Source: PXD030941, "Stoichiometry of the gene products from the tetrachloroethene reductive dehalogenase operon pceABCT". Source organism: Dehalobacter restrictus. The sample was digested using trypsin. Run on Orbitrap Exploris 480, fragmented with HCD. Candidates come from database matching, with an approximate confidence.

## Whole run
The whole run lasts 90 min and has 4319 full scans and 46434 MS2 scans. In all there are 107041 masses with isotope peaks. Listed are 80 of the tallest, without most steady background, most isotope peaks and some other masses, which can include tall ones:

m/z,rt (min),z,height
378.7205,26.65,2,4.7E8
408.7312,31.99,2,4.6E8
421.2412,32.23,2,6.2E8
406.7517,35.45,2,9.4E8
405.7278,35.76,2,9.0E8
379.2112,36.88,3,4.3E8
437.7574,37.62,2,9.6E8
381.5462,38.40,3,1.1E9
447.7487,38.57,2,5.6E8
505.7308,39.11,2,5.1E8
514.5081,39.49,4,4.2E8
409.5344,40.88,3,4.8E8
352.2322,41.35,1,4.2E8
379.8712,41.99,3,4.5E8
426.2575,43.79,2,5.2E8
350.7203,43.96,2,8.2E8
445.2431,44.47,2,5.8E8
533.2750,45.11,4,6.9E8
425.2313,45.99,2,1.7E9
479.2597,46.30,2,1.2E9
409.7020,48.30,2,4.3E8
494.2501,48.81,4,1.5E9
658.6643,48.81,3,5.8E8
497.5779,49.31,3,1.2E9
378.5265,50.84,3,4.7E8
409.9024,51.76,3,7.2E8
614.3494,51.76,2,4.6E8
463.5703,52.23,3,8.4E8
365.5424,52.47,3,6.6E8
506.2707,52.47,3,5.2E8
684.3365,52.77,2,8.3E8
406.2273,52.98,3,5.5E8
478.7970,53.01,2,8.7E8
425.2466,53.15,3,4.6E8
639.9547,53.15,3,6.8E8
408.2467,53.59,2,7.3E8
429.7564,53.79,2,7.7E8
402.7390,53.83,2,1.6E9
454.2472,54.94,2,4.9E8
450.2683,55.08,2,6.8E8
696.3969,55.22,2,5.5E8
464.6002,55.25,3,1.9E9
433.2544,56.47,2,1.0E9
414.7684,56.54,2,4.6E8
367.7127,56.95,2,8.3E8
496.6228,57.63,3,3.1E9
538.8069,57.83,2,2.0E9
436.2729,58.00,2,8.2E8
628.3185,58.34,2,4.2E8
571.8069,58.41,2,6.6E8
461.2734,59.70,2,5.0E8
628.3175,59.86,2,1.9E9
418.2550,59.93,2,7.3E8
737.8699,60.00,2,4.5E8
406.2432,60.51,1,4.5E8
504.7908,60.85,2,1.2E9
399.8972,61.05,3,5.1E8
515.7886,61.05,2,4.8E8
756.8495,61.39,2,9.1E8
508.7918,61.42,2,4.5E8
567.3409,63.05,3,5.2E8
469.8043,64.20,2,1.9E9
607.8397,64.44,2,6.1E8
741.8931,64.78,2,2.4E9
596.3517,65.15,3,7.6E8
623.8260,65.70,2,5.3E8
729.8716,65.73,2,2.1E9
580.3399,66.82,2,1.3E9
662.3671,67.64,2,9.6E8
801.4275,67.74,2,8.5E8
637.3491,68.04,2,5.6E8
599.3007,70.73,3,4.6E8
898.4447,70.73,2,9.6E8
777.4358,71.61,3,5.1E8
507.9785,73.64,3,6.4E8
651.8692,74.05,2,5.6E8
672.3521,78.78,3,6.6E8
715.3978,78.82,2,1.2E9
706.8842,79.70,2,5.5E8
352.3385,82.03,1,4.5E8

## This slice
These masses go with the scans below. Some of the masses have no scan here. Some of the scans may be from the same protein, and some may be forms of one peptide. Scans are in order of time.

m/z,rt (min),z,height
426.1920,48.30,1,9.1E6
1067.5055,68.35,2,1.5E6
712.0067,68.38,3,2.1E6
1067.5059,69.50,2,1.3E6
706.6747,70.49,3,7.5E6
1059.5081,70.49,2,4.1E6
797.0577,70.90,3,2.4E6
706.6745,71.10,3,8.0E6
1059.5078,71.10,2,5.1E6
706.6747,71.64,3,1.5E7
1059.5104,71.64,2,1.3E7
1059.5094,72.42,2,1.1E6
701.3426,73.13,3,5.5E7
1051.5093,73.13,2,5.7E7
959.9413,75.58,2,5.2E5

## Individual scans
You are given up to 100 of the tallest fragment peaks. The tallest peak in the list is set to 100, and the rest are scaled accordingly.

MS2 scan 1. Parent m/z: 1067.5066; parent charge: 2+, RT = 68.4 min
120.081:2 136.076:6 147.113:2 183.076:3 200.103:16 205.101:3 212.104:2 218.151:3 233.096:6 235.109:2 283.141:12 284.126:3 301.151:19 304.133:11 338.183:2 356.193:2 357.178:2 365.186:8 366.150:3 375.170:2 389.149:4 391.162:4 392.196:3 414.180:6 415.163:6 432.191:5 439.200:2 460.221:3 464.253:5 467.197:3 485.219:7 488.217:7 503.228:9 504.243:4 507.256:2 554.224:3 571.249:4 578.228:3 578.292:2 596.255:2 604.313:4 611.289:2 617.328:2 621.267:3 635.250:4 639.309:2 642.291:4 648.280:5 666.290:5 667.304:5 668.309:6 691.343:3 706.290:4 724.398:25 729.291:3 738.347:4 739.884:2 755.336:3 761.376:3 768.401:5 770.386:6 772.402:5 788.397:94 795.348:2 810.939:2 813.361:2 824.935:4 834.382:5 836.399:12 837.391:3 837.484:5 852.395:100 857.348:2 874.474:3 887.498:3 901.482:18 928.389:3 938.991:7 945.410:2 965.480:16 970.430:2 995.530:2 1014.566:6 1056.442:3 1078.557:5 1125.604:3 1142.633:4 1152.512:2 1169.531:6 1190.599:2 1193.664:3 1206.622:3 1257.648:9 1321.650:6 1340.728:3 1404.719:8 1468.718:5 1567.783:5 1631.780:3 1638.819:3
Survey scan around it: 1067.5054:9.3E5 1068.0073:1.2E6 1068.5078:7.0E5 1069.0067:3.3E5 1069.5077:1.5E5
Proposed peptide: AQTMAYFDQLIPSGM(ox)VM(ox)AK, probability 0.99
Identified fragments: imm F at 120.081, imm Y at 136.076, y1 at 147.113, b2-NH3 at 183.076, b2 at 200.103, internal TM-CO at 205.101, y2 at 218.151, internal TM at 233.096, internal AY at 235.109, b3-H2O at 283.141, b3-NH3 at 284.126, b3 at 301.151, internal TMA at 304.133, internal DQL at 357.178, y3 at 365.186, internal MAY at 366.150, internal PSGM(ox) at 389.149, internal FDQ at 391.162, b4-H2O at 414.180, b4-NH3 at 415.163, b4 at 432.191, y4 at 464.253, internal TMAY at 467.197, b5-H2O at 485.219, internal PSGM(ox)V at 488.217, b5 at 503.228, internal FDQL at 504.243, internal YFDQ at 554.224, y6-CH4SO at 604.313, y5 at 611.289, internal PSGM(ox)VM(ox) at 635.250, b6-H2O at 648.280, b6 at 666.290, y6 at 668.309, y7-CH4SO at 691.343, y7 at 755.336, y8-CH4SO at 788.397, b7-H2O at 795.348, b7 at 813.361, y8-H2O at 834.382, y8 at 852.395, y9-CH4SO at 901.482, b8 at 928.389, y9 at 965.480, y10-CH4SO at 1014.566, b9 at 1056.442, y10 at 1078.557, b10-NH3 at 1152.512, b10 at 1169.531, y11 at 1206.622, y12-CH4SO at 1257.648, y12 at 1321.650, y13-CH4SO at 1404.719, y13 at 1468.718, y14-CH4SO at 1567.783, y14 at 1631.780, y15-CH4SO at 1638.819

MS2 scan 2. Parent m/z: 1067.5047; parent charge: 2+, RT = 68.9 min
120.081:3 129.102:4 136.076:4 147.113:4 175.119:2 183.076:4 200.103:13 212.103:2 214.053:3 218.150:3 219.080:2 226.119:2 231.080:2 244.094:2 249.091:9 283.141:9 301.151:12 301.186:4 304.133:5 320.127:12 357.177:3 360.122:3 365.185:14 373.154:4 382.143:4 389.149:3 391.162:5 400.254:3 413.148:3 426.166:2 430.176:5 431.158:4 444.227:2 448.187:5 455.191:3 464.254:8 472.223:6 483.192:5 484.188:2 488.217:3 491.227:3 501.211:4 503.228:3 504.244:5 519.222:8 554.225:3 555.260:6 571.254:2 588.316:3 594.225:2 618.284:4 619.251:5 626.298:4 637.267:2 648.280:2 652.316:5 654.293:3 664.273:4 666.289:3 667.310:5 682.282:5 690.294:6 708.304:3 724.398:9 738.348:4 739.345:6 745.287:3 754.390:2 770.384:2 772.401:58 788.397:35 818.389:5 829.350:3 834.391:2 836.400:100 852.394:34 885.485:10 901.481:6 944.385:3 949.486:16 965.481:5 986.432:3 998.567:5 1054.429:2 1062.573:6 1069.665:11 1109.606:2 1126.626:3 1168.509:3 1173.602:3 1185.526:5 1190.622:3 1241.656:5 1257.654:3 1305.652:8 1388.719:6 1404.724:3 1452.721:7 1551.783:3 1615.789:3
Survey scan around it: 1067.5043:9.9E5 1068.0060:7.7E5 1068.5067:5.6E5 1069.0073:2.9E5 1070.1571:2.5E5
The same precursor as scan 1. A modification may sit on another residue here, which would move the fragments between the two sites. The peaks in common include scan 1's b2, b3, y1, y2, y3 and y4.
Proposed peptide: AQTM(ox)AYFDQLIPSGMVM(ox)AK, probability 0.99
Identified fragments: imm F at 120.081, y1-H2O at 129.102, imm Y at 136.076, y1 at 147.113, b2-NH3 at 183.076, b2 at 200.103, y2 at 218.150, internal M(ox)A at 219.080, internal TM(ox)-H2O at 231.080, internal DQ at 244.094, internal TM(ox) at 249.091, b3-H2O at 283.141, b3 at 301.151, y3-CH4SO at 301.186, internal TM(ox)A at 320.127, internal DQL at 357.177, y3 at 365.185, internal PSGM at 373.154, internal M(ox)AY at 382.143, internal FDQ at 391.162, y4-CH4SO at 400.254, internal YFD at 426.166, b4-H2O at 430.176, b4-NH3 at 431.158, b4 at 448.187, y4 at 464.254, internal PSGMV at 472.223, internal TM(ox)AY at 483.192, a5 at 491.227, b5-H2O at 501.211, internal FDQL at 504.244, b5 at 519.222, internal YFDQ at 554.225, y6-CH4SO at 588.316, y6 at 652.316, a6 at 654.293, b6-H2O at 664.273, b6 at 682.282, y7 at 739.345, y8-CH4SO at 772.401, y8-H2O at 818.389, b7 at 829.350, y8 at 836.400, y9-CH4SO at 885.485, b8 at 944.385, y9 at 949.486, y10-CH4SO at 998.567, b9-H2O at 1054.429, y10 at 1062.573, y11-CH4SO at 1126.626, b10-NH3 at 1168.509, y11-NH3 at 1173.602, b10 at 1185.526, y11 at 1190.622, y12-CH4SO at 1241.656, y12 at 1305.652, y13-CH4SO at 1388.719, y13 at 1452.721, y14-CH4SO at 1551.783, y14 at 1615.789

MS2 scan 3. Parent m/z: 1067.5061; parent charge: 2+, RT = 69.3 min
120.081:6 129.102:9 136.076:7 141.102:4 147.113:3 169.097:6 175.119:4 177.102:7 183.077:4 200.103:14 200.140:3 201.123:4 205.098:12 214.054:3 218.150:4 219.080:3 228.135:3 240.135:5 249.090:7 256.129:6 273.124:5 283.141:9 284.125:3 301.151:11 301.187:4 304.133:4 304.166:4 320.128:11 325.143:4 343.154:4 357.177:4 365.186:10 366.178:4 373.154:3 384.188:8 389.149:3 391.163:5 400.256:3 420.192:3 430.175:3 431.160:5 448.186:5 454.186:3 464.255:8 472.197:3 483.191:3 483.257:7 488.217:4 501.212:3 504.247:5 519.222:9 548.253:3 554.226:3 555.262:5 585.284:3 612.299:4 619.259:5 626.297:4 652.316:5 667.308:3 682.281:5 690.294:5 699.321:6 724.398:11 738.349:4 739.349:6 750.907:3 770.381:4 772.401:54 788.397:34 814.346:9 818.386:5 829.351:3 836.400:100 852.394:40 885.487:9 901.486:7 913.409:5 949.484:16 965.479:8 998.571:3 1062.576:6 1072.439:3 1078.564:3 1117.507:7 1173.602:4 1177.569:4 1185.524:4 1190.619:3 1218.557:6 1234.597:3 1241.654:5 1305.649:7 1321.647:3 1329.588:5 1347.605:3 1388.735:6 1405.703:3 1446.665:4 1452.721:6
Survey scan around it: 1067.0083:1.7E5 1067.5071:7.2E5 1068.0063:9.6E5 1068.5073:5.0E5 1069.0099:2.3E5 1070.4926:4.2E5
Same precursor as scan 1. A modification may sit on another residue here, which would move the fragments between the two sites. The peaks in common include that scan's b2, b3, y1, y2, y3 and y4.
Proposed peptide: AQTM(ox)AYFDQLIPSGMVM(ox)AK, probability 0.99
Identified fragments: imm F at 120.081, y1-H2O at 129.102, imm Y at 136.076, y1 at 147.113, b2-NH3 at 183.077, b2 at 200.103, y2-H2O at 200.140, y2-NH3 at 201.123, y2 at 218.150, b3-H2O at 283.141, b3-NH3 at 284.125, b3 at 301.151, y3-CH4SO at 301.187, internal TM(ox)A at 320.128, internal DQL at 357.177, y3 at 365.186, internal PSGM at 373.154, b4-CH4SO at 384.188, internal FDQ at 391.163, y4-CH4SO at 400.256, a4 at 420.192, b4-H2O at 430.175, b4-NH3 at 431.160, b4 at 448.186, y4 at 464.255, internal TM(ox)AY at 483.191, b5-H2O at 501.212, internal FDQL at 504.247, b5 at 519.222, internal YFDQ at 554.226, internal PSGMVM(ox) at 619.259, y6 at 652.316, b6 at 682.281, y7 at 739.349, y8-CH4SO at 772.401, y8-H2O at 818.386, b7 at 829.351, y8 at 836.400, y9-CH4SO at 885.487, y9 at 949.484, y10-CH4SO at 998.571, y10 at 1062.576, b9 at 1072.439, y11-NH3 at 1173.602, b10 at 1185.524, y11 at 1190.619, y12-CH4SO at 1241.654, y12 at 1305.649, y13 at 1452.721

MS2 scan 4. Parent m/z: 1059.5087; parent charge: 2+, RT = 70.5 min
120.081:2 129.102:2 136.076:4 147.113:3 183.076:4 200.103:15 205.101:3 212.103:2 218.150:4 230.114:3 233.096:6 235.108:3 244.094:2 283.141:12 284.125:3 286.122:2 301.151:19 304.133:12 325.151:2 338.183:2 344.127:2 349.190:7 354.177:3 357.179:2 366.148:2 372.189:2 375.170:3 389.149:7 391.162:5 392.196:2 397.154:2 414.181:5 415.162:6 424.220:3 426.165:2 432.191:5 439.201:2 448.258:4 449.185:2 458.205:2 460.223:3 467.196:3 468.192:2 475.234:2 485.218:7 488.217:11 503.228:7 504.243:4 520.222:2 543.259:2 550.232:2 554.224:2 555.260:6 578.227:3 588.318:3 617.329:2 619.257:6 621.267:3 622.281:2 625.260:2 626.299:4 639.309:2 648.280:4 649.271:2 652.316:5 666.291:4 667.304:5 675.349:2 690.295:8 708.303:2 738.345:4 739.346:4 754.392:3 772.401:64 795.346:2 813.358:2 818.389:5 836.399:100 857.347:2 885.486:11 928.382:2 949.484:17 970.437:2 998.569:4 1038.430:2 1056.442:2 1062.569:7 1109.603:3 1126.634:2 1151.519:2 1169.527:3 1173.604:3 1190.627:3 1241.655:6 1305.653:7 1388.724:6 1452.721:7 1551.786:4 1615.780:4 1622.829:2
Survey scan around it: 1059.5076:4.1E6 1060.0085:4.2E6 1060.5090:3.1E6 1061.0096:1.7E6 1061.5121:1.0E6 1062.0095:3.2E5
Against scan 2, the neutral mass is about 15.99 Da lighter. Recurring here: that scan's y7, y8, y9, y10, y11, y12, y13 and y14. Moved by the same mass: scan 2's b4 to 432.191, b5 to 503.228, b6 to 666.291, b7 to 813.358, b8 to 928.382.
Proposed peptide: AQTMAYFDQLIPSGM(ox)VMAK, probability 0.99
Identified fragments: imm F at 120.081, y1-H2O at 129.102, imm Y at 136.076, y1 at 147.113, b2-NH3 at 183.076, b2 at 200.103, internal TM-CO at 205.101, internal QT-H2O at 212.103, y2 at 218.150, internal QT at 230.114, internal TM at 233.096, internal AY at 235.108, internal DQ at 244.094, b3-H2O at 283.141, b3-NH3 at 284.125, internal TMA-H2O at 286.122, b3 at 301.151, internal TMA at 304.133, y3 at 349.190, internal DQL at 357.179, internal MAY at 366.148, internal PSGM(ox) at 389.149, internal FDQ at 391.162, b4-H2O at 414.181, b4-NH3 at 415.162, internal YFD at 426.165, b4 at 432.191, y4 at 448.258, internal M(ox)VMA at 449.185, internal TMAY at 467.196, a5 at 475.234, b5-H2O at 485.218, internal PSGM(ox)V at 488.217, b5 at 503.228, internal FDQL at 504.243, internal YFDQ at 554.224, y6-CH4SO at 588.318, internal PSGM(ox)VM at 619.257, b6-H2O at 648.280, y6 at 652.316, b6 at 666.291, y7-CH4SO at 675.349, y7 at 739.346, y8-CH4SO at 772.401, b7-H2O at 795.346, b7 at 813.358, y8-H2O at 818.389, y8 at 836.399, y9-CH4SO at 885.486, b8 at 928.382, y9 at 949.484, y10-CH4SO at 998.569, b9-H2O at 1038.430, b9 at 1056.442, y10 at 1062.569, y11-CH4SO at 1126.634, b10-H2O at 1151.519, b10 at 1169.527, y11-NH3 at 1173.604, y11 at 1190.627, y12-CH4SO at 1241.655, y12 at 1305.653, y13-CH4SO at 1388.724, y13 at 1452.721, y14-CH4SO at 1551.786, y14 at 1615.780, y15-CH4SO at 1622.829

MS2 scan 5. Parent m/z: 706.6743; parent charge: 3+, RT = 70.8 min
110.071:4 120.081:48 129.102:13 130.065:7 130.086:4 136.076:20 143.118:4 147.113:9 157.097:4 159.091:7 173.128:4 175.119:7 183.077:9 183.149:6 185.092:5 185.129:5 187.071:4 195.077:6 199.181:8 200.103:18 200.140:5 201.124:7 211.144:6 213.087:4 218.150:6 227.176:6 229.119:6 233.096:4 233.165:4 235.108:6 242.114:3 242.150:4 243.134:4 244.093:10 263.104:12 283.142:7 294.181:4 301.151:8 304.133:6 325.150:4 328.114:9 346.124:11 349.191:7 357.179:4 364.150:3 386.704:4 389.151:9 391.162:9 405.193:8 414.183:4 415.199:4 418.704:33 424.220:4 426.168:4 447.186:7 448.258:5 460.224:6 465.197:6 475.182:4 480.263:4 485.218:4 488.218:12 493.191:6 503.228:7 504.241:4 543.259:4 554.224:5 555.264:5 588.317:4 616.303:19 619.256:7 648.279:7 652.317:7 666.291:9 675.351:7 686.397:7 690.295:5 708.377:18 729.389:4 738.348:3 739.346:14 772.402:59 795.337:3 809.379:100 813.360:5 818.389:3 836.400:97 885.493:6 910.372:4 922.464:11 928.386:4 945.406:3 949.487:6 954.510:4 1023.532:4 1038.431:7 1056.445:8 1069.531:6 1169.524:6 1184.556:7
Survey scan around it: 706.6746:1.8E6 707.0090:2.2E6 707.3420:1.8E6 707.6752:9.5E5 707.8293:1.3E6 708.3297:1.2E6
Same neutral mass as scan 4, at another charge and at about the same time. Shared peaks include that scan's y1, y2, y3, y4, y6, y7, y8 and y9.
Proposed peptide: AQTMAYFDQLIPSGM(ox)VMAK, probability 0.99
Identified fragments: imm F at 120.081, y1-H2O at 129.102, y1-NH3 at 130.086, imm Y at 136.076, y1 at 147.113, b2-NH3 at 183.077, b2 at 200.103, y2-H2O at 200.140, y2-NH3 at 201.124, y2 at 218.150, internal PSG at 242.114, b3-H2O at 283.142, b3 at 301.151, internal TMA at 304.133, y3 at 349.191, internal DQL at 357.179, y8-CH4SO^2 at 386.704, internal PSGM(ox) at 389.151, internal FDQ at 391.162, b4-H2O at 414.183, y8^2 at 418.704, internal YFD at 426.168, y4 at 448.258, b5-H2O at 485.218, internal PSGM(ox)V at 488.218, b5 at 503.228, internal YFDQ at 554.224, y6-CH4SO at 588.317, internal PSGM(ox)VM at 619.256, b6-H2O at 648.279, y6 at 652.317, b6 at 666.291, y7-CH4SO at 675.351, y7 at 739.346, y8-CH4SO at 772.402, b7 at 813.360, y8-H2O at 818.389, y8 at 836.400, b8-H2O at 910.372, b8 at 928.386, y9 at 949.487, b9-H2O at 1038.431, b9 at 1056.445, b10 at 1169.524

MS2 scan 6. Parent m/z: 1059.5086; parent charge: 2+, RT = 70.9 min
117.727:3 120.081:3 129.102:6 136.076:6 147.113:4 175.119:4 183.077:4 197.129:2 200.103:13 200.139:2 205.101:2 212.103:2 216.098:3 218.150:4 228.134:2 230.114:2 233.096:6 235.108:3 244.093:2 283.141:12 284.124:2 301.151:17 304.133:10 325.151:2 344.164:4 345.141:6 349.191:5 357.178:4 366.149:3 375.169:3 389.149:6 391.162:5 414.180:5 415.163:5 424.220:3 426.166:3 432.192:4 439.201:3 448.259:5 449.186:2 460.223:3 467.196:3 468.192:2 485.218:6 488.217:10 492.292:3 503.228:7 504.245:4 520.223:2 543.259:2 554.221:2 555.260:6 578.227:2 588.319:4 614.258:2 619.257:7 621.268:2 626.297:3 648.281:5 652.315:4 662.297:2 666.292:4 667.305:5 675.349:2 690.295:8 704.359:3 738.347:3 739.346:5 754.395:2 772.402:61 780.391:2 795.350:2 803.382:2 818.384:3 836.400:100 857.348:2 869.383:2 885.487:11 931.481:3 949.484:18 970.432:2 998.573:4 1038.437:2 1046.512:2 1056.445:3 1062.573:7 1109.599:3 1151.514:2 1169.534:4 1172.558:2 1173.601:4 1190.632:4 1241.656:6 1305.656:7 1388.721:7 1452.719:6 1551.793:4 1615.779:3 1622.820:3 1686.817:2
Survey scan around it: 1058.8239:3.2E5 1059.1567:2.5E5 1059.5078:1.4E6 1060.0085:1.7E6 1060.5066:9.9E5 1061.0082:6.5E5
The same precursor as scan 4 and at about the same time. The peaks in common include scan 4's y7, y8, y9, y10, y11, y12, y13 and y14.
Proposed peptide: AQTMAYFDQLIPSGM(ox)VMAK, probability 0.99
Identified fragments: imm F at 120.081, y1-H2O at 129.102, imm Y at 136.076, y1 at 147.113, b2-NH3 at 183.077, b2 at 200.103, y2-H2O at 200.139, internal TM-CO at 205.101, internal QT-H2O at 212.103, internal DQ-CO at 216.098, y2 at 218.150, internal QT at 230.114, internal TM at 233.096, internal AY at 235.108, internal DQ at 244.093, b3-H2O at 283.141, b3-NH3 at 284.124, b3 at 301.151, internal TMA at 304.133, y3 at 349.191, internal DQL at 357.178, internal MAY at 366.149, internal PSGM(ox) at 389.149, internal FDQ at 391.162, b4-H2O at 414.180, b4-NH3 at 415.163, internal YFD at 426.166, b4 at 432.192, y4 at 448.259, internal M(ox)VMA at 449.186, internal TMAY at 467.196, b5-H2O at 485.218, internal PSGM(ox)V at 488.217, b5 at 503.228, internal FDQL at 504.245, internal YFDQ at 554.221, y6-CH4SO at 588.319, internal PSGM(ox)VM at 619.257, b6-H2O at 648.281, y6 at 652.315, b6 at 666.292, y7-CH4SO at 675.349, y7 at 739.346, y8-CH4SO at 772.402, b7-H2O at 795.350, y8-H2O at 818.384, y8 at 836.400, y9-CH4SO at 885.487, y9-H2O at 931.481, y9 at 949.484, y10-CH4SO at 998.573, b9-H2O at 1038.437, b9 at 1056.445, y10 at 1062.573, b10-H2O at 1151.514, b10 at 1169.534, y11-NH3 at 1173.601, y11 at 1190.632, y12-CH4SO at 1241.656, y12 at 1305.656, y13-CH4SO at 1388.721, y13 at 1452.719, y14-CH4SO at 1551.793, y14 at 1615.779, y15-CH4SO at 1622.820, y15 at 1686.817

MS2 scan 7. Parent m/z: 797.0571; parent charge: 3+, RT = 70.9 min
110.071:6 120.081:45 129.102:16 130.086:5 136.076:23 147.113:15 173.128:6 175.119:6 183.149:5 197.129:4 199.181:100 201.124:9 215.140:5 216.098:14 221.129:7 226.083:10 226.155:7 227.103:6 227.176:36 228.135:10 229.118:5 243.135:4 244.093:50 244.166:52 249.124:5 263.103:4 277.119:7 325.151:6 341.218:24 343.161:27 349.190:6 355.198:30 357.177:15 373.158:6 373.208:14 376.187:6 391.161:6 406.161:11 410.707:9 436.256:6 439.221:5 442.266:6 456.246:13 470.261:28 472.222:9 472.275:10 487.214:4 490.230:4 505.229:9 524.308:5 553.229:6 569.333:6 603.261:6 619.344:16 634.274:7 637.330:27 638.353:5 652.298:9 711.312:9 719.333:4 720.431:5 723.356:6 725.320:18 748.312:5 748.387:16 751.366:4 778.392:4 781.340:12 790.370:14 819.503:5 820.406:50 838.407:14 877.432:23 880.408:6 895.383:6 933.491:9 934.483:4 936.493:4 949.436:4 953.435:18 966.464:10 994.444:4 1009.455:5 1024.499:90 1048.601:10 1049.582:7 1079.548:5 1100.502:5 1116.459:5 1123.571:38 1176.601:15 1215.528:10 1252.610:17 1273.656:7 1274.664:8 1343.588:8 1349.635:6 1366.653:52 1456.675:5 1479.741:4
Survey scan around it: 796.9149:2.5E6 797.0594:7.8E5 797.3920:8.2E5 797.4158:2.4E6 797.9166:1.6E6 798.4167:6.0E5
Proposed peptide: MRAQTMAYFDQLIPSGMVMAK, probability 0.99
Identified fragments: imm F at 120.081, y1-H2O at 129.102, y1-NH3 at 130.086, imm Y at 136.076, y1 at 147.113, y2-NH3 at 201.124, y3 at 349.190, y8^2 at 410.707, b6 at 719.333, y7 at 723.356, b7 at 790.370, y8 at 820.406, b15^2 at 877.432, y9 at 933.491, b8 at 953.435, b9 at 1100.502, b10 at 1215.528, b11 at 1343.588, b12 at 1456.675
Likely co-fragmented peptide: IINEVFEEFVEPK [z=2] - b2 at 227.176, y2 at 244.166, b3 at 341.218, y3 at 373.208, b4 at 470.261, y4 at 472.275, b5 at 569.333, y5 at 619.344, y6 at 748.387, y8 at 1024.499, y9 at 1123.571, y10 at 1252.610, y11 at 1366.653, y12 at 1479.741

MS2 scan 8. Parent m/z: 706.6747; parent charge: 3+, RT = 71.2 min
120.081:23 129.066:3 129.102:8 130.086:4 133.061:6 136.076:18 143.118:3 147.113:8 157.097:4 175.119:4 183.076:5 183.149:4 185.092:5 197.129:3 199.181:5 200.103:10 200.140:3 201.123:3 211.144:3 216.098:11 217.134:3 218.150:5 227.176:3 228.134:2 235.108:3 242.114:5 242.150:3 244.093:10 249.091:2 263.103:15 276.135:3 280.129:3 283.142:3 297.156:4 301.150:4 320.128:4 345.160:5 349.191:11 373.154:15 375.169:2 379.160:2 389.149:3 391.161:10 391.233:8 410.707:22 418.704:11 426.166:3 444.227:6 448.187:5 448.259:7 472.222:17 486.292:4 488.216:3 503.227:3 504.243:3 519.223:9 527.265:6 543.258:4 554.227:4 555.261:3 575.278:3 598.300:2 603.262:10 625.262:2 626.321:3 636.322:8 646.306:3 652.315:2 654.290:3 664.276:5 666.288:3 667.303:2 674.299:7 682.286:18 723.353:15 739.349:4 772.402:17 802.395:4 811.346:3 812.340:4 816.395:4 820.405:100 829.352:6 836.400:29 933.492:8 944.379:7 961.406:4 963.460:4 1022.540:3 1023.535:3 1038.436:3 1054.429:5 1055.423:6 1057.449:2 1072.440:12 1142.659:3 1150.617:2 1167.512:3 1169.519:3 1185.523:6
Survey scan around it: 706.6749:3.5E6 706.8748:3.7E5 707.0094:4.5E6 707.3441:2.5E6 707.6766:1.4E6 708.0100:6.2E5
The same neutral mass as scan 6, in a different charge state and at about the same time. A modification may sit on another residue here, which would move the fragments between the two sites. The peaks in common include scan 6's b2, b3, y1, y2, y3 and y4.
Proposed peptide: AQTM(ox)AYFDQLIPSGMVMAK, probability 0.99
Identified fragments: imm F at 120.081, y1-H2O at 129.102, y1-NH3 at 130.086, imm Y at 136.076, y1 at 147.113, internal PS-CO at 157.097, b2-NH3 at 183.076, internal IP-CO at 183.149, internal PS at 185.092, internal LI-CO at 199.181, b2 at 200.103, y2-H2O at 200.140, y2-NH3 at 201.123, internal IP at 211.144, internal DQ-CO at 216.098, y2 at 218.150, internal LI at 227.176, internal AY at 235.108, internal PSG at 242.114, internal QL at 242.150, internal DQ at 244.093, internal TM(ox) at 249.091, internal FD at 263.103, b3-H2O at 283.142, b3 at 301.150, internal TM(ox)A at 320.128, y3 at 349.191, internal PSGM at 373.154, internal SGMV at 375.169, internal FDQ at 391.161, y8^2 at 410.707, internal YFD at 426.166, b4 at 448.187, y4 at 448.259, internal PSGMV at 472.222, internal FDQL at 504.243, b5 at 519.223, internal YFDQ at 554.227, internal PSGMVM at 603.262, y6 at 636.322, a6 at 654.290, b6-H2O at 664.276, b6 at 682.286, y7 at 723.353, y8-H2O at 802.395, b7-H2O at 811.346, y8 at 820.405, b7 at 829.352, y9 at 933.492, b8 at 944.379, b9-H2O at 1054.429, b9-NH3 at 1055.423, b9 at 1072.440, b10-H2O at 1167.512, b10 at 1185.523

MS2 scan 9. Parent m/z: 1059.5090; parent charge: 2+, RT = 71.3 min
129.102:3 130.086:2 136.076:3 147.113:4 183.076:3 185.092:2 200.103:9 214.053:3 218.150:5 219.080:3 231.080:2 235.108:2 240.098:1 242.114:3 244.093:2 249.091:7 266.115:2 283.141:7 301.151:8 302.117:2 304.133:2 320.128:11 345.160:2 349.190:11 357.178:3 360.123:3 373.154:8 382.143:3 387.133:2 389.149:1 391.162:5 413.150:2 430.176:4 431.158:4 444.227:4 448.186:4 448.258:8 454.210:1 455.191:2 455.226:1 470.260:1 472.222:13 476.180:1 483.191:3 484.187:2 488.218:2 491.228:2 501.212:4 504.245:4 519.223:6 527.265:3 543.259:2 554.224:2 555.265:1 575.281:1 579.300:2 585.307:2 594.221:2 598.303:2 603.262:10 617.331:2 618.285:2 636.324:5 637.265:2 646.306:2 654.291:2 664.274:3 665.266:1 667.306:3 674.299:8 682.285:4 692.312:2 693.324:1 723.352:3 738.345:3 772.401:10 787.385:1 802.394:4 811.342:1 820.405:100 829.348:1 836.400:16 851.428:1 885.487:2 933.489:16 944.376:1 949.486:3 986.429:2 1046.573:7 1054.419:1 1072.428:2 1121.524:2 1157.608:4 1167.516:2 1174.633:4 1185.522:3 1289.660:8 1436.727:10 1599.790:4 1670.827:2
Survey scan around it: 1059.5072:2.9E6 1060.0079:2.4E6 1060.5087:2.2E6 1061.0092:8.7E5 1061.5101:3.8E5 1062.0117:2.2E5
Same precursor as scan 4. A modification may sit on another residue here, which would move the fragments between the two sites. The peaks in common include scan 4's b2, b3, y1, y2, y3 and y4.
Proposed peptide: AQTM(ox)AYFDQLIPSGMVMAK, probability 0.99
Identified fragments: y1-H2O at 129.102, y1-NH3 at 130.086, imm Y at 136.076, y1 at 147.113, b2-NH3 at 183.076, internal PS at 185.092, b2 at 200.103, y2 at 218.150, internal M(ox)A at 219.080, internal TM(ox)-H2O at 231.080, internal AY at 235.108, internal PSG at 242.114, internal DQ at 244.093, internal TM(ox) at 249.091, b3-H2O at 283.141, b3 at 301.151, internal TM(ox)A-H2O at 302.117, internal TM(ox)A at 320.128, y3 at 349.190, internal DQL at 357.178, internal PSGM at 373.154, internal M(ox)AY at 382.143, internal FDQ at 391.162, b4-H2O at 430.176, b4-NH3 at 431.158, b4 at 448.186, y4 at 448.258, b5-CH4SO at 455.226, internal DQLI at 470.260, internal PSGMV at 472.222, internal TM(ox)AY at 483.191, a5 at 491.228, b5-H2O at 501.212, internal FDQL at 504.245, b5 at 519.223, internal YFDQ at 554.224, y5 at 579.300, internal PSGMVM at 603.262, b6-CH4SO at 618.285, y6 at 636.324, a6 at 654.291, b6-H2O at 664.274, b6-NH3 at 665.266, b6 at 682.285, y7 at 723.352, y8-H2O at 802.394, b7-H2O at 811.342, y8 at 820.405, b7 at 829.348, y9 at 933.489, b8 at 944.376, y10 at 1046.573, b10-CH4SO at 1121.524, y11-NH3 at 1157.608, b10-H2O at 1167.516, y11 at 1174.633, b10 at 1185.522, y12 at 1289.660, y13 at 1436.727, y14 at 1599.790, y15 at 1670.827

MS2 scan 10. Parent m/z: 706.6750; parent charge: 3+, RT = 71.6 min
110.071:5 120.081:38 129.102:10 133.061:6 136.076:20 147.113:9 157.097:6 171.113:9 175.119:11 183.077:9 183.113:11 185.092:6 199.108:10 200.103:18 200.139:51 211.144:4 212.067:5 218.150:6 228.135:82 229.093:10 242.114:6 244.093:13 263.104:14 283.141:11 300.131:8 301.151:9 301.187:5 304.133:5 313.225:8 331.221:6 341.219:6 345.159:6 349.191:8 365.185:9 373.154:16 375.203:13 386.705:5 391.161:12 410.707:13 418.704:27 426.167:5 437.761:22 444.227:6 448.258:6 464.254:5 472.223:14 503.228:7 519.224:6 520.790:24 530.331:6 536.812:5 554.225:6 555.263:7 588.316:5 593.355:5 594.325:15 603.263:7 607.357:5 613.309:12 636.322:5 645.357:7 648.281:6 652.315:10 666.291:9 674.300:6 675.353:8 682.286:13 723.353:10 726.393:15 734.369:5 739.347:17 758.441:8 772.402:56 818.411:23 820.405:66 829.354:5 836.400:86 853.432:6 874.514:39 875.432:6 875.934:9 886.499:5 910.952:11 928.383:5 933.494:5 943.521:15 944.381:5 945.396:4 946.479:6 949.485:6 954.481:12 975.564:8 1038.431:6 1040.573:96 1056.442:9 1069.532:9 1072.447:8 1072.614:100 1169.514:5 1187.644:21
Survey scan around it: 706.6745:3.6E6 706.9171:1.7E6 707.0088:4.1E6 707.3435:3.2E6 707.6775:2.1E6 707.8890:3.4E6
Same neutral mass as scan 9, in a different charge state and at about the same time. A modification may sit on another residue here, which would move the fragments between the two sites. Shared peaks include that scan's b2, b3, y1 and y2.
Proposed peptide: AQTMAYFDQLIPSGMVM(ox)AK, probability 0.50 or AQTMAYFDQLIPSGM(ox)VMAK, probability 0.45
Identified fragments (top candidate): imm F at 120.081, y1-H2O at 129.102, imm Y at 136.076, y1 at 147.113, b2-NH3 at 183.077, b2 at 200.103, y2-H2O at 200.139, y2 at 218.150, internal PSG at 242.114, b3-H2O at 283.141, b3 at 301.151, y3-CH4SO at 301.187, internal TMA at 304.133, y3 at 365.185, internal PSGM at 373.154, y8-CH4SO^2 at 386.705, internal FDQ at 391.161, y8^2 at 418.704, internal YFD at 426.167, y4 at 464.254, internal PSGMV at 472.223, b5 at 503.228, internal YFDQ at 554.225, y6-CH4SO at 588.316, b6-H2O at 648.281, y6 at 652.315, b6 at 666.291, y7-CH4SO at 675.353, y7 at 739.347, y8-CH4SO at 772.402, y8 at 836.400, b8 at 928.383, y9 at 949.485, b9-H2O at 1038.431, b9 at 1056.442
Likely co-fragmented peptide: AGVLPTPGIAFLTR [z=2] - y1 at 175.119, b3 at 228.135, b4 at 341.219, y5 at 607.357, y8 at 874.514, y9 at 975.564, y10 at 1072.614

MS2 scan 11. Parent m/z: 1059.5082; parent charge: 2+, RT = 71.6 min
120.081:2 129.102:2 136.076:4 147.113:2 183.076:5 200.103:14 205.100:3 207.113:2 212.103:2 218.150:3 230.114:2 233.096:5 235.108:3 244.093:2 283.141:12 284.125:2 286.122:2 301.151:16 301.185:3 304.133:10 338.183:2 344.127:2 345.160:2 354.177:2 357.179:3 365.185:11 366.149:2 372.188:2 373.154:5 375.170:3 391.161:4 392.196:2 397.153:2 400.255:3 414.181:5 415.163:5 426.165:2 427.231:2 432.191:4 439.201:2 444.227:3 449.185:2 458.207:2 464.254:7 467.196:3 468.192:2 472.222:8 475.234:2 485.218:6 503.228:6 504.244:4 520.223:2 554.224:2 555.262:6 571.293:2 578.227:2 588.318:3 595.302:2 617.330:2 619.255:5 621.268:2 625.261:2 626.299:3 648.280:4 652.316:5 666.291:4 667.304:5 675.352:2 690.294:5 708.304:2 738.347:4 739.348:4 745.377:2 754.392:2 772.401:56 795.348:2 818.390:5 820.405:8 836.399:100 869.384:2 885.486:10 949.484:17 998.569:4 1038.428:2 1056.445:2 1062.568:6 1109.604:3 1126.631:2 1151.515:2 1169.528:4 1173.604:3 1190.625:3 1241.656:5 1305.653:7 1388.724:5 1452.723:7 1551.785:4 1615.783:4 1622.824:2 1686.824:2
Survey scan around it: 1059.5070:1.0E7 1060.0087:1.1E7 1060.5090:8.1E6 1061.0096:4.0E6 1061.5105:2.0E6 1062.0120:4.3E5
The same neutral mass as scan 8, in a different charge state and at about the same time. A modification may sit on another residue here, which would move the fragments between the two sites. Shared peaks include that scan's b2, b3, y1 and y2.
Proposed peptide: AQTMAYFDQLIPSGMVM(ox)AK, probability 0.99
Identified fragments: imm F at 120.081, y1-H2O at 129.102, imm Y at 136.076, y1 at 147.113, b2-NH3 at 183.076, b2 at 200.103, internal TM-CO at 205.100, internal AY-CO at 207.113, internal QT-H2O at 212.103, y2 at 218.150, internal QT at 230.114, internal TM at 233.096, internal AY at 235.108, internal DQ at 244.093, b3-H2O at 283.141, b3-NH3 at 284.125, internal TMA-H2O at 286.122, b3 at 301.151, y3-CH4SO at 301.185, internal TMA at 304.133, internal DQL at 357.179, y3 at 365.185, internal MAY at 366.149, internal PSGM at 373.154, internal SGMV at 375.170, internal FDQ at 391.161, y4-CH4SO at 400.255, b4-H2O at 414.181, b4-NH3 at 415.163, internal YFD at 426.165, b4 at 432.191, internal MVM(ox)A at 449.185, y4 at 464.254, internal TMAY at 467.196, internal PSGMV at 472.222, a5 at 475.234, b5-H2O at 485.218, b5 at 503.228, internal FDQL at 504.244, internal YFDQ at 554.224, y6-CH4SO at 588.318, internal PSGMVM(ox) at 619.255, b6-H2O at 648.280, y6 at 652.316, b6 at 666.291, y7-CH4SO at 675.352, y7 at 739.348, y8-CH4SO at 772.401, b7-H2O at 795.348, y8-H2O at 818.390, y8 at 836.399, y9-CH4SO at 885.486, y9 at 949.484, y10-CH4SO at 998.569, b9-H2O at 1038.428, b9 at 1056.445, y10 at 1062.568, y11-CH4SO at 1126.631, b10-H2O at 1151.515, b10 at 1169.528, y11-NH3 at 1173.604, y11 at 1190.625, y12-CH4SO at 1241.656, y12 at 1305.653, y13-CH4SO at 1388.724, y13 at 1452.723, y14-CH4SO at 1551.785, y14 at 1615.783, y15-CH4SO at 1622.824, y15 at 1686.824

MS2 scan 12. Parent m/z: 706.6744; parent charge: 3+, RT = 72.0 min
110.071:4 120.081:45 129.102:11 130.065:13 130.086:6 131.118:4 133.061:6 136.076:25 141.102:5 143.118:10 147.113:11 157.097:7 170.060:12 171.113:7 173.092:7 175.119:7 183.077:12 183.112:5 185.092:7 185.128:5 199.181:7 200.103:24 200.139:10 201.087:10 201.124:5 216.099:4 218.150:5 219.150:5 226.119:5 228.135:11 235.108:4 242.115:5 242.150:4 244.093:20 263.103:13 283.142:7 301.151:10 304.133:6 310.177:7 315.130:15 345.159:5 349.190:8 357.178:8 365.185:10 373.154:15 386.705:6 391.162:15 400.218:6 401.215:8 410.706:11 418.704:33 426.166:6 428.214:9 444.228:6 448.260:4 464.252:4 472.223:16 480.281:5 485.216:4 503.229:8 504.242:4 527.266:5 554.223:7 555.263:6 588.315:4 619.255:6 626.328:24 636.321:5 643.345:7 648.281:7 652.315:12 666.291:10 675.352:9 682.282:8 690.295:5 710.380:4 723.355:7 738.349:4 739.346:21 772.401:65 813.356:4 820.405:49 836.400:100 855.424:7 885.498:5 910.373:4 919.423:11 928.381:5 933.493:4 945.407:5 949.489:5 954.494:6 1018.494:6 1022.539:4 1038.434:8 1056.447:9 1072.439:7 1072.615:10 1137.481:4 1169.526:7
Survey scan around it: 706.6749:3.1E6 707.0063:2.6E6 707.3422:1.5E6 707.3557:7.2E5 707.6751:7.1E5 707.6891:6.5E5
Same precursor as scan 5. Shared peaks include that scan's y2, y3, y4, y6, y7, y8, y8^2 and y9.
Proposed peptide: AQTMAYFDQLIPSGM(ox)VMAK, probability 0.55 or AQTMAYFDQLIPSGMVM(ox)AK, probability 0.45
Identified fragments (top candidate): imm F at 120.081, y1-H2O at 129.102, y1-NH3 at 130.086, imm Y at 136.076, y1 at 147.113, b2-NH3 at 183.077, b2 at 200.103, y2-H2O at 200.139, y2-NH3 at 201.124, y2 at 218.150, internal PSG at 242.115, b3-H2O at 283.142, b3 at 301.151, internal TMA at 304.133, y3 at 349.190, internal DQL at 357.178, y8-CH4SO^2 at 386.705, internal FDQ at 391.162, y8^2 at 418.704, internal YFD at 426.166, y4 at 448.260, b5-H2O at 485.216, b5 at 503.229, internal FDQL at 504.242, internal YFDQ at 554.223, y6-CH4SO at 588.315, internal PSGM(ox)VM at 619.255, b6-H2O at 648.281, y6 at 652.315, b6 at 666.291, y7-CH4SO at 675.352, y7 at 739.346, y8-CH4SO at 772.401, b7 at 813.356, y8 at 836.400, b8-H2O at 910.373, b8 at 928.381, y9 at 949.489, b9-H2O at 1038.434, b9 at 1056.447, b10 at 1169.526

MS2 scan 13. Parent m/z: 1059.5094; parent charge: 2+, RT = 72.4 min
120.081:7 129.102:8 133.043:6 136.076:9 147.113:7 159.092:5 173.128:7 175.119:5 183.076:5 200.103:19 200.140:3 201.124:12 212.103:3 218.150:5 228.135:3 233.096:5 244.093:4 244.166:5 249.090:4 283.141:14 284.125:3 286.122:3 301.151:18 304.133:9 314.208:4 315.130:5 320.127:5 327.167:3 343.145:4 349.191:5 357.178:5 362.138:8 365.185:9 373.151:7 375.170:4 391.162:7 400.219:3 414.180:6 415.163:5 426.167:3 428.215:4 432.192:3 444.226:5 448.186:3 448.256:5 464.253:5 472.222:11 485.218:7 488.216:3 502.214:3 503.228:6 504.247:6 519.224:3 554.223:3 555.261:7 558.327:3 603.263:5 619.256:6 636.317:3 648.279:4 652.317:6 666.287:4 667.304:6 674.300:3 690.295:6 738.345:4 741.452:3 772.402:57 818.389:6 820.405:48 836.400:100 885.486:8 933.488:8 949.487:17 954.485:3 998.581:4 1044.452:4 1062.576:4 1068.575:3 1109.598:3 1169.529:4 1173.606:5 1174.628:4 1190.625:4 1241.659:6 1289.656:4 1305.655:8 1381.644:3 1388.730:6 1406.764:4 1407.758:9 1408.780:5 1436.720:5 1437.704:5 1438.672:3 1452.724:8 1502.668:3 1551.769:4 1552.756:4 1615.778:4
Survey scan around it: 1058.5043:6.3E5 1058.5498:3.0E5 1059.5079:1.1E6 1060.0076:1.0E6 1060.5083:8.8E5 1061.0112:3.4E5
Same precursor as scan 9. A modification may sit on another residue here, which would move the fragments between the two sites. Recurring here: scan 9's b2, b3, y1 and y2.
Proposed peptide: AQTMAYFDQLIPSGMVM(ox)AK, probability 0.50 or AQTMAYFDQLIPSGM(ox)VMAK, probability 0.50
Identified fragments (top candidate): imm F at 120.081, y1-H2O at 129.102, imm Y at 136.076, y1 at 147.113, b2-NH3 at 183.076, b2 at 200.103, y2-H2O at 200.140, y2-NH3 at 201.124, y2 at 218.150, internal TM at 233.096, internal DQ at 244.093, b3-H2O at 283.141, b3-NH3 at 284.125, internal TMA-H2O at 286.122, b3 at 301.151, internal TMA at 304.133, internal DQL at 357.178, y3 at 365.185, internal PSGM at 373.151, internal SGMV at 375.170, internal FDQ at 391.162, b4-H2O at 414.180, b4-NH3 at 415.163, internal YFD at 426.167, b4 at 432.192, y4 at 464.253, internal PSGMV at 472.222, b5-H2O at 485.218, b5 at 503.228, internal FDQL at 504.247, internal YFDQ at 554.223, internal PSGMVM(ox) at 619.256, b6-H2O at 648.279, y6 at 652.317, b6 at 666.287, y8-CH4SO at 772.402, y8-H2O at 818.389, y8 at 836.400, y9-CH4SO at 885.486, y9 at 949.487, y10 at 1062.576, b10 at 1169.529, y11-NH3 at 1173.606, y11 at 1190.625, y12-CH4SO at 1241.659, y12 at 1305.655, y13-CH4SO at 1388.730, y13 at 1452.724, y14 at 1615.778

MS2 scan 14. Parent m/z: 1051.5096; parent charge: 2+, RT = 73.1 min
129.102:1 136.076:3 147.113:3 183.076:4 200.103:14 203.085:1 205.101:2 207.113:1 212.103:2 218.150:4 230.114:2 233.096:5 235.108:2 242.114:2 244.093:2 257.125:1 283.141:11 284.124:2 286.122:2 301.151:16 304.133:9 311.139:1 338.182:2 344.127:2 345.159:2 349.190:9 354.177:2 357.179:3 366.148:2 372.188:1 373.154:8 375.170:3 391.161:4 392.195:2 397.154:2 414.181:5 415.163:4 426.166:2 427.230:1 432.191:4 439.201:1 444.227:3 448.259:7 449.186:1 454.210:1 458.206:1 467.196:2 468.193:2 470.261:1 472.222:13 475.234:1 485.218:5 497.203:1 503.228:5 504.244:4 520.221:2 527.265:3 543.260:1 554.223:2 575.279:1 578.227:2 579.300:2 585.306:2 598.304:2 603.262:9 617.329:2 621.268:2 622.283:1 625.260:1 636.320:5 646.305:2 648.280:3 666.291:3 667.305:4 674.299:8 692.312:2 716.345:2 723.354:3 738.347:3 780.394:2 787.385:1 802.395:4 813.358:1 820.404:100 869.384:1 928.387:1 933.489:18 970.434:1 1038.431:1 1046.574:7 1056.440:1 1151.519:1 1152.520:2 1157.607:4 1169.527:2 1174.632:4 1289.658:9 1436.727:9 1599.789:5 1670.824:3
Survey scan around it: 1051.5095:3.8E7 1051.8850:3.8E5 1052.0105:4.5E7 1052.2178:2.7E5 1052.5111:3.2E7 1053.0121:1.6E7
Relative to scan 5, the neutral mass is about 16.00 Da lighter. The peaks in common include that scan's b7, b8, b9, b10, y1, y2, y3 and y4. Shifted by that mass: that scan's y6 to 636.320, y7 to 723.354, y8 to 820.404, y9 to 933.489.
Proposed peptide: AQTMAYFDQLIPSGMVMAK, probability 0.99
Identified fragments: y1-H2O at 129.102, imm Y at 136.076, y1 at 147.113, b2-NH3 at 183.076, b2 at 200.103, internal MA at 203.085, internal TM-CO at 205.101, internal AY-CO at 207.113, internal QT-H2O at 212.103, y2 at 218.150, internal QT at 230.114, internal TM at 233.096, internal AY at 235.108, internal PSG at 242.114, internal DQ at 244.093, b3-H2O at 283.141, b3-NH3 at 284.124, internal TMA-H2O at 286.122, b3 at 301.151, internal TMA at 304.133, internal YF at 311.139, y3 at 349.190, internal DQL at 357.179, internal MAY at 366.148, internal PSGM at 373.154, internal SGMV at 375.170, internal FDQ at 391.161, b4-H2O at 414.181, b4-NH3 at 415.163, internal YFD at 426.166, b4 at 432.191, y4 at 448.259, internal TMAY at 467.196, internal DQLI at 470.261, internal PSGMV at 472.222, a5 at 475.234, b5-H2O at 485.218, internal AYFD at 497.203, b5 at 503.228, internal FDQL at 504.244, internal YFDQ at 554.223, y5 at 579.300, internal PSGMVM at 603.262, y6 at 636.320, b6-H2O at 648.280, b6 at 666.291, y7 at 723.354, y8-H2O at 802.395, b7 at 813.358, y8 at 820.404, b8 at 928.387, y9 at 933.489, b9-H2O at 1038.431, y10 at 1046.574, b9 at 1056.440, b10-H2O at 1151.519, b10-H2O isotope at 1152.520, y11-NH3 at 1157.607, b10 at 1169.527, y11 at 1174.632, y12 at 1289.658, y13 at 1436.727, y14 at 1599.789, y15 at 1670.824

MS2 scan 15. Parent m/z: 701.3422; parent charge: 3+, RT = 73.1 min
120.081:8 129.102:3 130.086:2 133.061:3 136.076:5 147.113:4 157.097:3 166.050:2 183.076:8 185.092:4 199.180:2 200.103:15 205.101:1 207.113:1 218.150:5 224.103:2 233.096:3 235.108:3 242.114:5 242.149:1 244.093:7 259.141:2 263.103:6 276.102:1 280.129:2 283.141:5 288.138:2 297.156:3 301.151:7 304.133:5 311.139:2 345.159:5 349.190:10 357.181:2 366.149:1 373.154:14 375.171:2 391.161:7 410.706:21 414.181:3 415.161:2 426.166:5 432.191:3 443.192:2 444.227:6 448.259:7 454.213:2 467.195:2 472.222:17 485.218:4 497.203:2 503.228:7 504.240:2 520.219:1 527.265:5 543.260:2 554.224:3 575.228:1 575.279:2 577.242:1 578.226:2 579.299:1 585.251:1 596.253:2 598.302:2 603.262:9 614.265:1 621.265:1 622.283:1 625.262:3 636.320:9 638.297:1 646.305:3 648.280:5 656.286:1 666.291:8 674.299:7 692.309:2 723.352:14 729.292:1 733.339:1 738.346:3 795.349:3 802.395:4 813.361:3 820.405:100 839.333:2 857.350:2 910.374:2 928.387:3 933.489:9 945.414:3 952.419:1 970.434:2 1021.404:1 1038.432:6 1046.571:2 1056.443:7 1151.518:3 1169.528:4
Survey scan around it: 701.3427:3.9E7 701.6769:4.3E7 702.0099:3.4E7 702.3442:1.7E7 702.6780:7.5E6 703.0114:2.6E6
Same neutral mass as scan 14, in a different charge state and at about the same time. The peaks in common include scan 14's y3, y4, y5, y6, y7, y8, y9 and y10.
Proposed peptide: AQTMAYFDQLIPSGMVMAK, probability 0.99
Identified fragments: imm F at 120.081, y1-H2O at 129.102, y1-NH3 at 130.086, imm Y at 136.076, y1 at 147.113, internal PS-CO at 157.097, b2-NH3 at 183.076, internal PS at 185.092, b2 at 200.103, internal TM-CO at 205.101, internal AY-CO at 207.113, y2 at 218.150, internal PSG-H2O at 224.103, internal TM at 233.096, internal AY at 235.108, internal PSG at 242.114, internal QL at 242.149, internal DQ at 244.093, internal FD at 263.103, internal SGM at 276.102, b3-H2O at 283.141, internal GMV at 288.138, b3 at 301.151, internal TMA at 304.133, internal YF at 311.139, y3 at 349.190, internal MAY at 366.149, internal PSGM at 373.154, internal SGMV at 375.171, internal FDQ at 391.161, y8^2 at 410.706, b4-H2O at 414.181, b4-NH3 at 415.161, internal YFD at 426.166, b4 at 432.191, y4 at 448.259, internal TMAY at 467.195, internal PSGMV at 472.222, b5-H2O at 485.218, internal AYFD at 497.203, b5 at 503.228, internal YFDQ at 554.224, y5 at 579.299, internal PSGMVM at 603.262, y6 at 636.320, a6 at 638.297, b6-H2O at 648.280, b6 at 666.291, y7 at 723.352, b7-H2O at 795.349, y8-H2O at 802.395, b7 at 813.361, y8 at 820.405, b8-H2O at 910.374, b8 at 928.387, y9 at 933.489, b9-H2O at 1038.432, y10 at 1046.571, b9 at 1056.443, b10-H2O at 1151.518, b10 at 1169.528

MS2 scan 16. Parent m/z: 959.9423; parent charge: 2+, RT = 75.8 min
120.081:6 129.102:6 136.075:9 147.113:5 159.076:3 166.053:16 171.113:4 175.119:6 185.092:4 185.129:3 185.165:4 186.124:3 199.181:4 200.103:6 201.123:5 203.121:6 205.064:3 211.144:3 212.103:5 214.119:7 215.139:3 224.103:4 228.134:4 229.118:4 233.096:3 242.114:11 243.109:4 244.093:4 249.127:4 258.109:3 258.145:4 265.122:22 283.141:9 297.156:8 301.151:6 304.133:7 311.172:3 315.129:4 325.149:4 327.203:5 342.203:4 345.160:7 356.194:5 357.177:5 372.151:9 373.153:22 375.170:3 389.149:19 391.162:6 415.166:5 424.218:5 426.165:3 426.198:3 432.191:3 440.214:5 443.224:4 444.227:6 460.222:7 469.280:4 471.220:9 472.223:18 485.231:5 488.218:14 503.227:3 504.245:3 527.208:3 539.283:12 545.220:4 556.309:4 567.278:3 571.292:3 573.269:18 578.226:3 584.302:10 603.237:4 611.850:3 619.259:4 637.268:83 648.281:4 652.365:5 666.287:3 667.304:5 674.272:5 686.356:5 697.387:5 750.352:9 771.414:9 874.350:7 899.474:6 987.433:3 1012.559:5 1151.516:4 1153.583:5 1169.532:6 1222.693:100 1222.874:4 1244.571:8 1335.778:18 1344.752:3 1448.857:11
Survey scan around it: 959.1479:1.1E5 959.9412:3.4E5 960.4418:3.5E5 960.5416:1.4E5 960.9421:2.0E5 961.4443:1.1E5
Against scan 5, this peptide measures about 199.13 Da lighter. Shared peaks include that scan's b2, b3, b5, b6 and b10. Shifted by that mass: that scan's y8 to 637.268 (y6 here), y9 to 750.352 (y7 here).
Proposed peptide: AQTMAYFDQLIPSGMVM(ox), probability 0.95
Identified fragments: imm F at 120.081, imm Y at 136.075, y1 at 166.053, b2 at 200.103, y2-CH4SO at 201.123, internal PSG-H2O at 224.103, internal PSG at 242.114, y2 at 265.122, b3-H2O at 283.141, b3 at 301.151, internal TMA at 304.133, internal DQL at 357.177, internal PSGM at 373.153, internal SGMV at 375.170, internal FDQ at 391.162, b4-NH3 at 415.166, internal YFD at 426.165, b4 at 432.191, internal PSGMV at 472.223, b5 at 503.227, internal FDQL at 504.245, y6-CH4SO at 573.269, y6-H2O at 619.259, y6 at 637.268, b6-H2O at 648.281, b6 at 666.287, y7-CH4SO at 686.356, y7 at 750.352, b10-H2O at 1151.516, b10 at 1169.532

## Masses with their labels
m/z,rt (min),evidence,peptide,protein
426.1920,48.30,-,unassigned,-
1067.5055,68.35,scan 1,AQTMAYFDQLIPSGM(ox)VM(ox)AK,2-hydroxyacyl-CoA dehydratase (A0A857DJ96)
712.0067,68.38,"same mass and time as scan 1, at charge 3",AQTMAYFDQLIPSGM(ox)VM(ox)AK,2-hydroxyacyl-CoA dehydratase (A0A857DJ96)
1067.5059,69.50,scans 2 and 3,AQTM(ox)AYFDQLIPSGMVM(ox)AK,2-hydroxyacyl-CoA dehydratase (A0A857DJ96)
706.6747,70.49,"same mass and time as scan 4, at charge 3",AQTMAYFDQLIPSGM(ox)VMAK,2-hydroxyacyl-CoA dehydratase (A0A857DJ96)
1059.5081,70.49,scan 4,AQTMAYFDQLIPSGM(ox)VMAK,2-hydroxyacyl-CoA dehydratase (A0A857DJ96)
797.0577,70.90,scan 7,MRAQTMAYFDQLIPSGMVMAK,2-hydroxyacyl-CoA dehydratase (A0A857DJ96)
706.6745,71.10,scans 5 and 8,AQTM(ox)AYFDQLIPSGMVMAK,2-hydroxyacyl-CoA dehydratase (A0A857DJ96)
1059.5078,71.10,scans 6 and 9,AQTM(ox)AYFDQLIPSGMVMAK,2-hydroxyacyl-CoA dehydratase (A0A857DJ96)
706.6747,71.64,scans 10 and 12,AQTMAYFDQLIPSGM(ox)VMAK (site uncertain),2-hydroxyacyl-CoA dehydratase (A0A857DJ96)
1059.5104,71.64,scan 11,AQTMAYFDQLIPSGMVM(ox)AK,2-hydroxyacyl-CoA dehydratase (A0A857DJ96)
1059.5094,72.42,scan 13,AQTMAYFDQLIPSGMVM(ox)AK (site uncertain),2-hydroxyacyl-CoA dehydratase (A0A857DJ96)
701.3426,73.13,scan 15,AQTMAYFDQLIPSGMVMAK,2-hydroxyacyl-CoA dehydratase (A0A857DJ96)
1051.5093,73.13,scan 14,AQTMAYFDQLIPSGMVMAK,2-hydroxyacyl-CoA dehydratase (A0A857DJ96)
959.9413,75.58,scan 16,AQTMAYFDQLIPSGMVM(ox),2-hydroxyacyl-CoA dehydratase (A0A857DJ96)

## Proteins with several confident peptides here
- Scans 1, 2, 3, 4, 5, 6, 7, 8, 9, 10, 11, 12, 13, 14, 15 and 16: 3 peptides of 2-hydroxyacyl-CoA dehydratase (GQ588_12615, A0A857DJ96). These scans cover residues 1-21 of its 380 residues.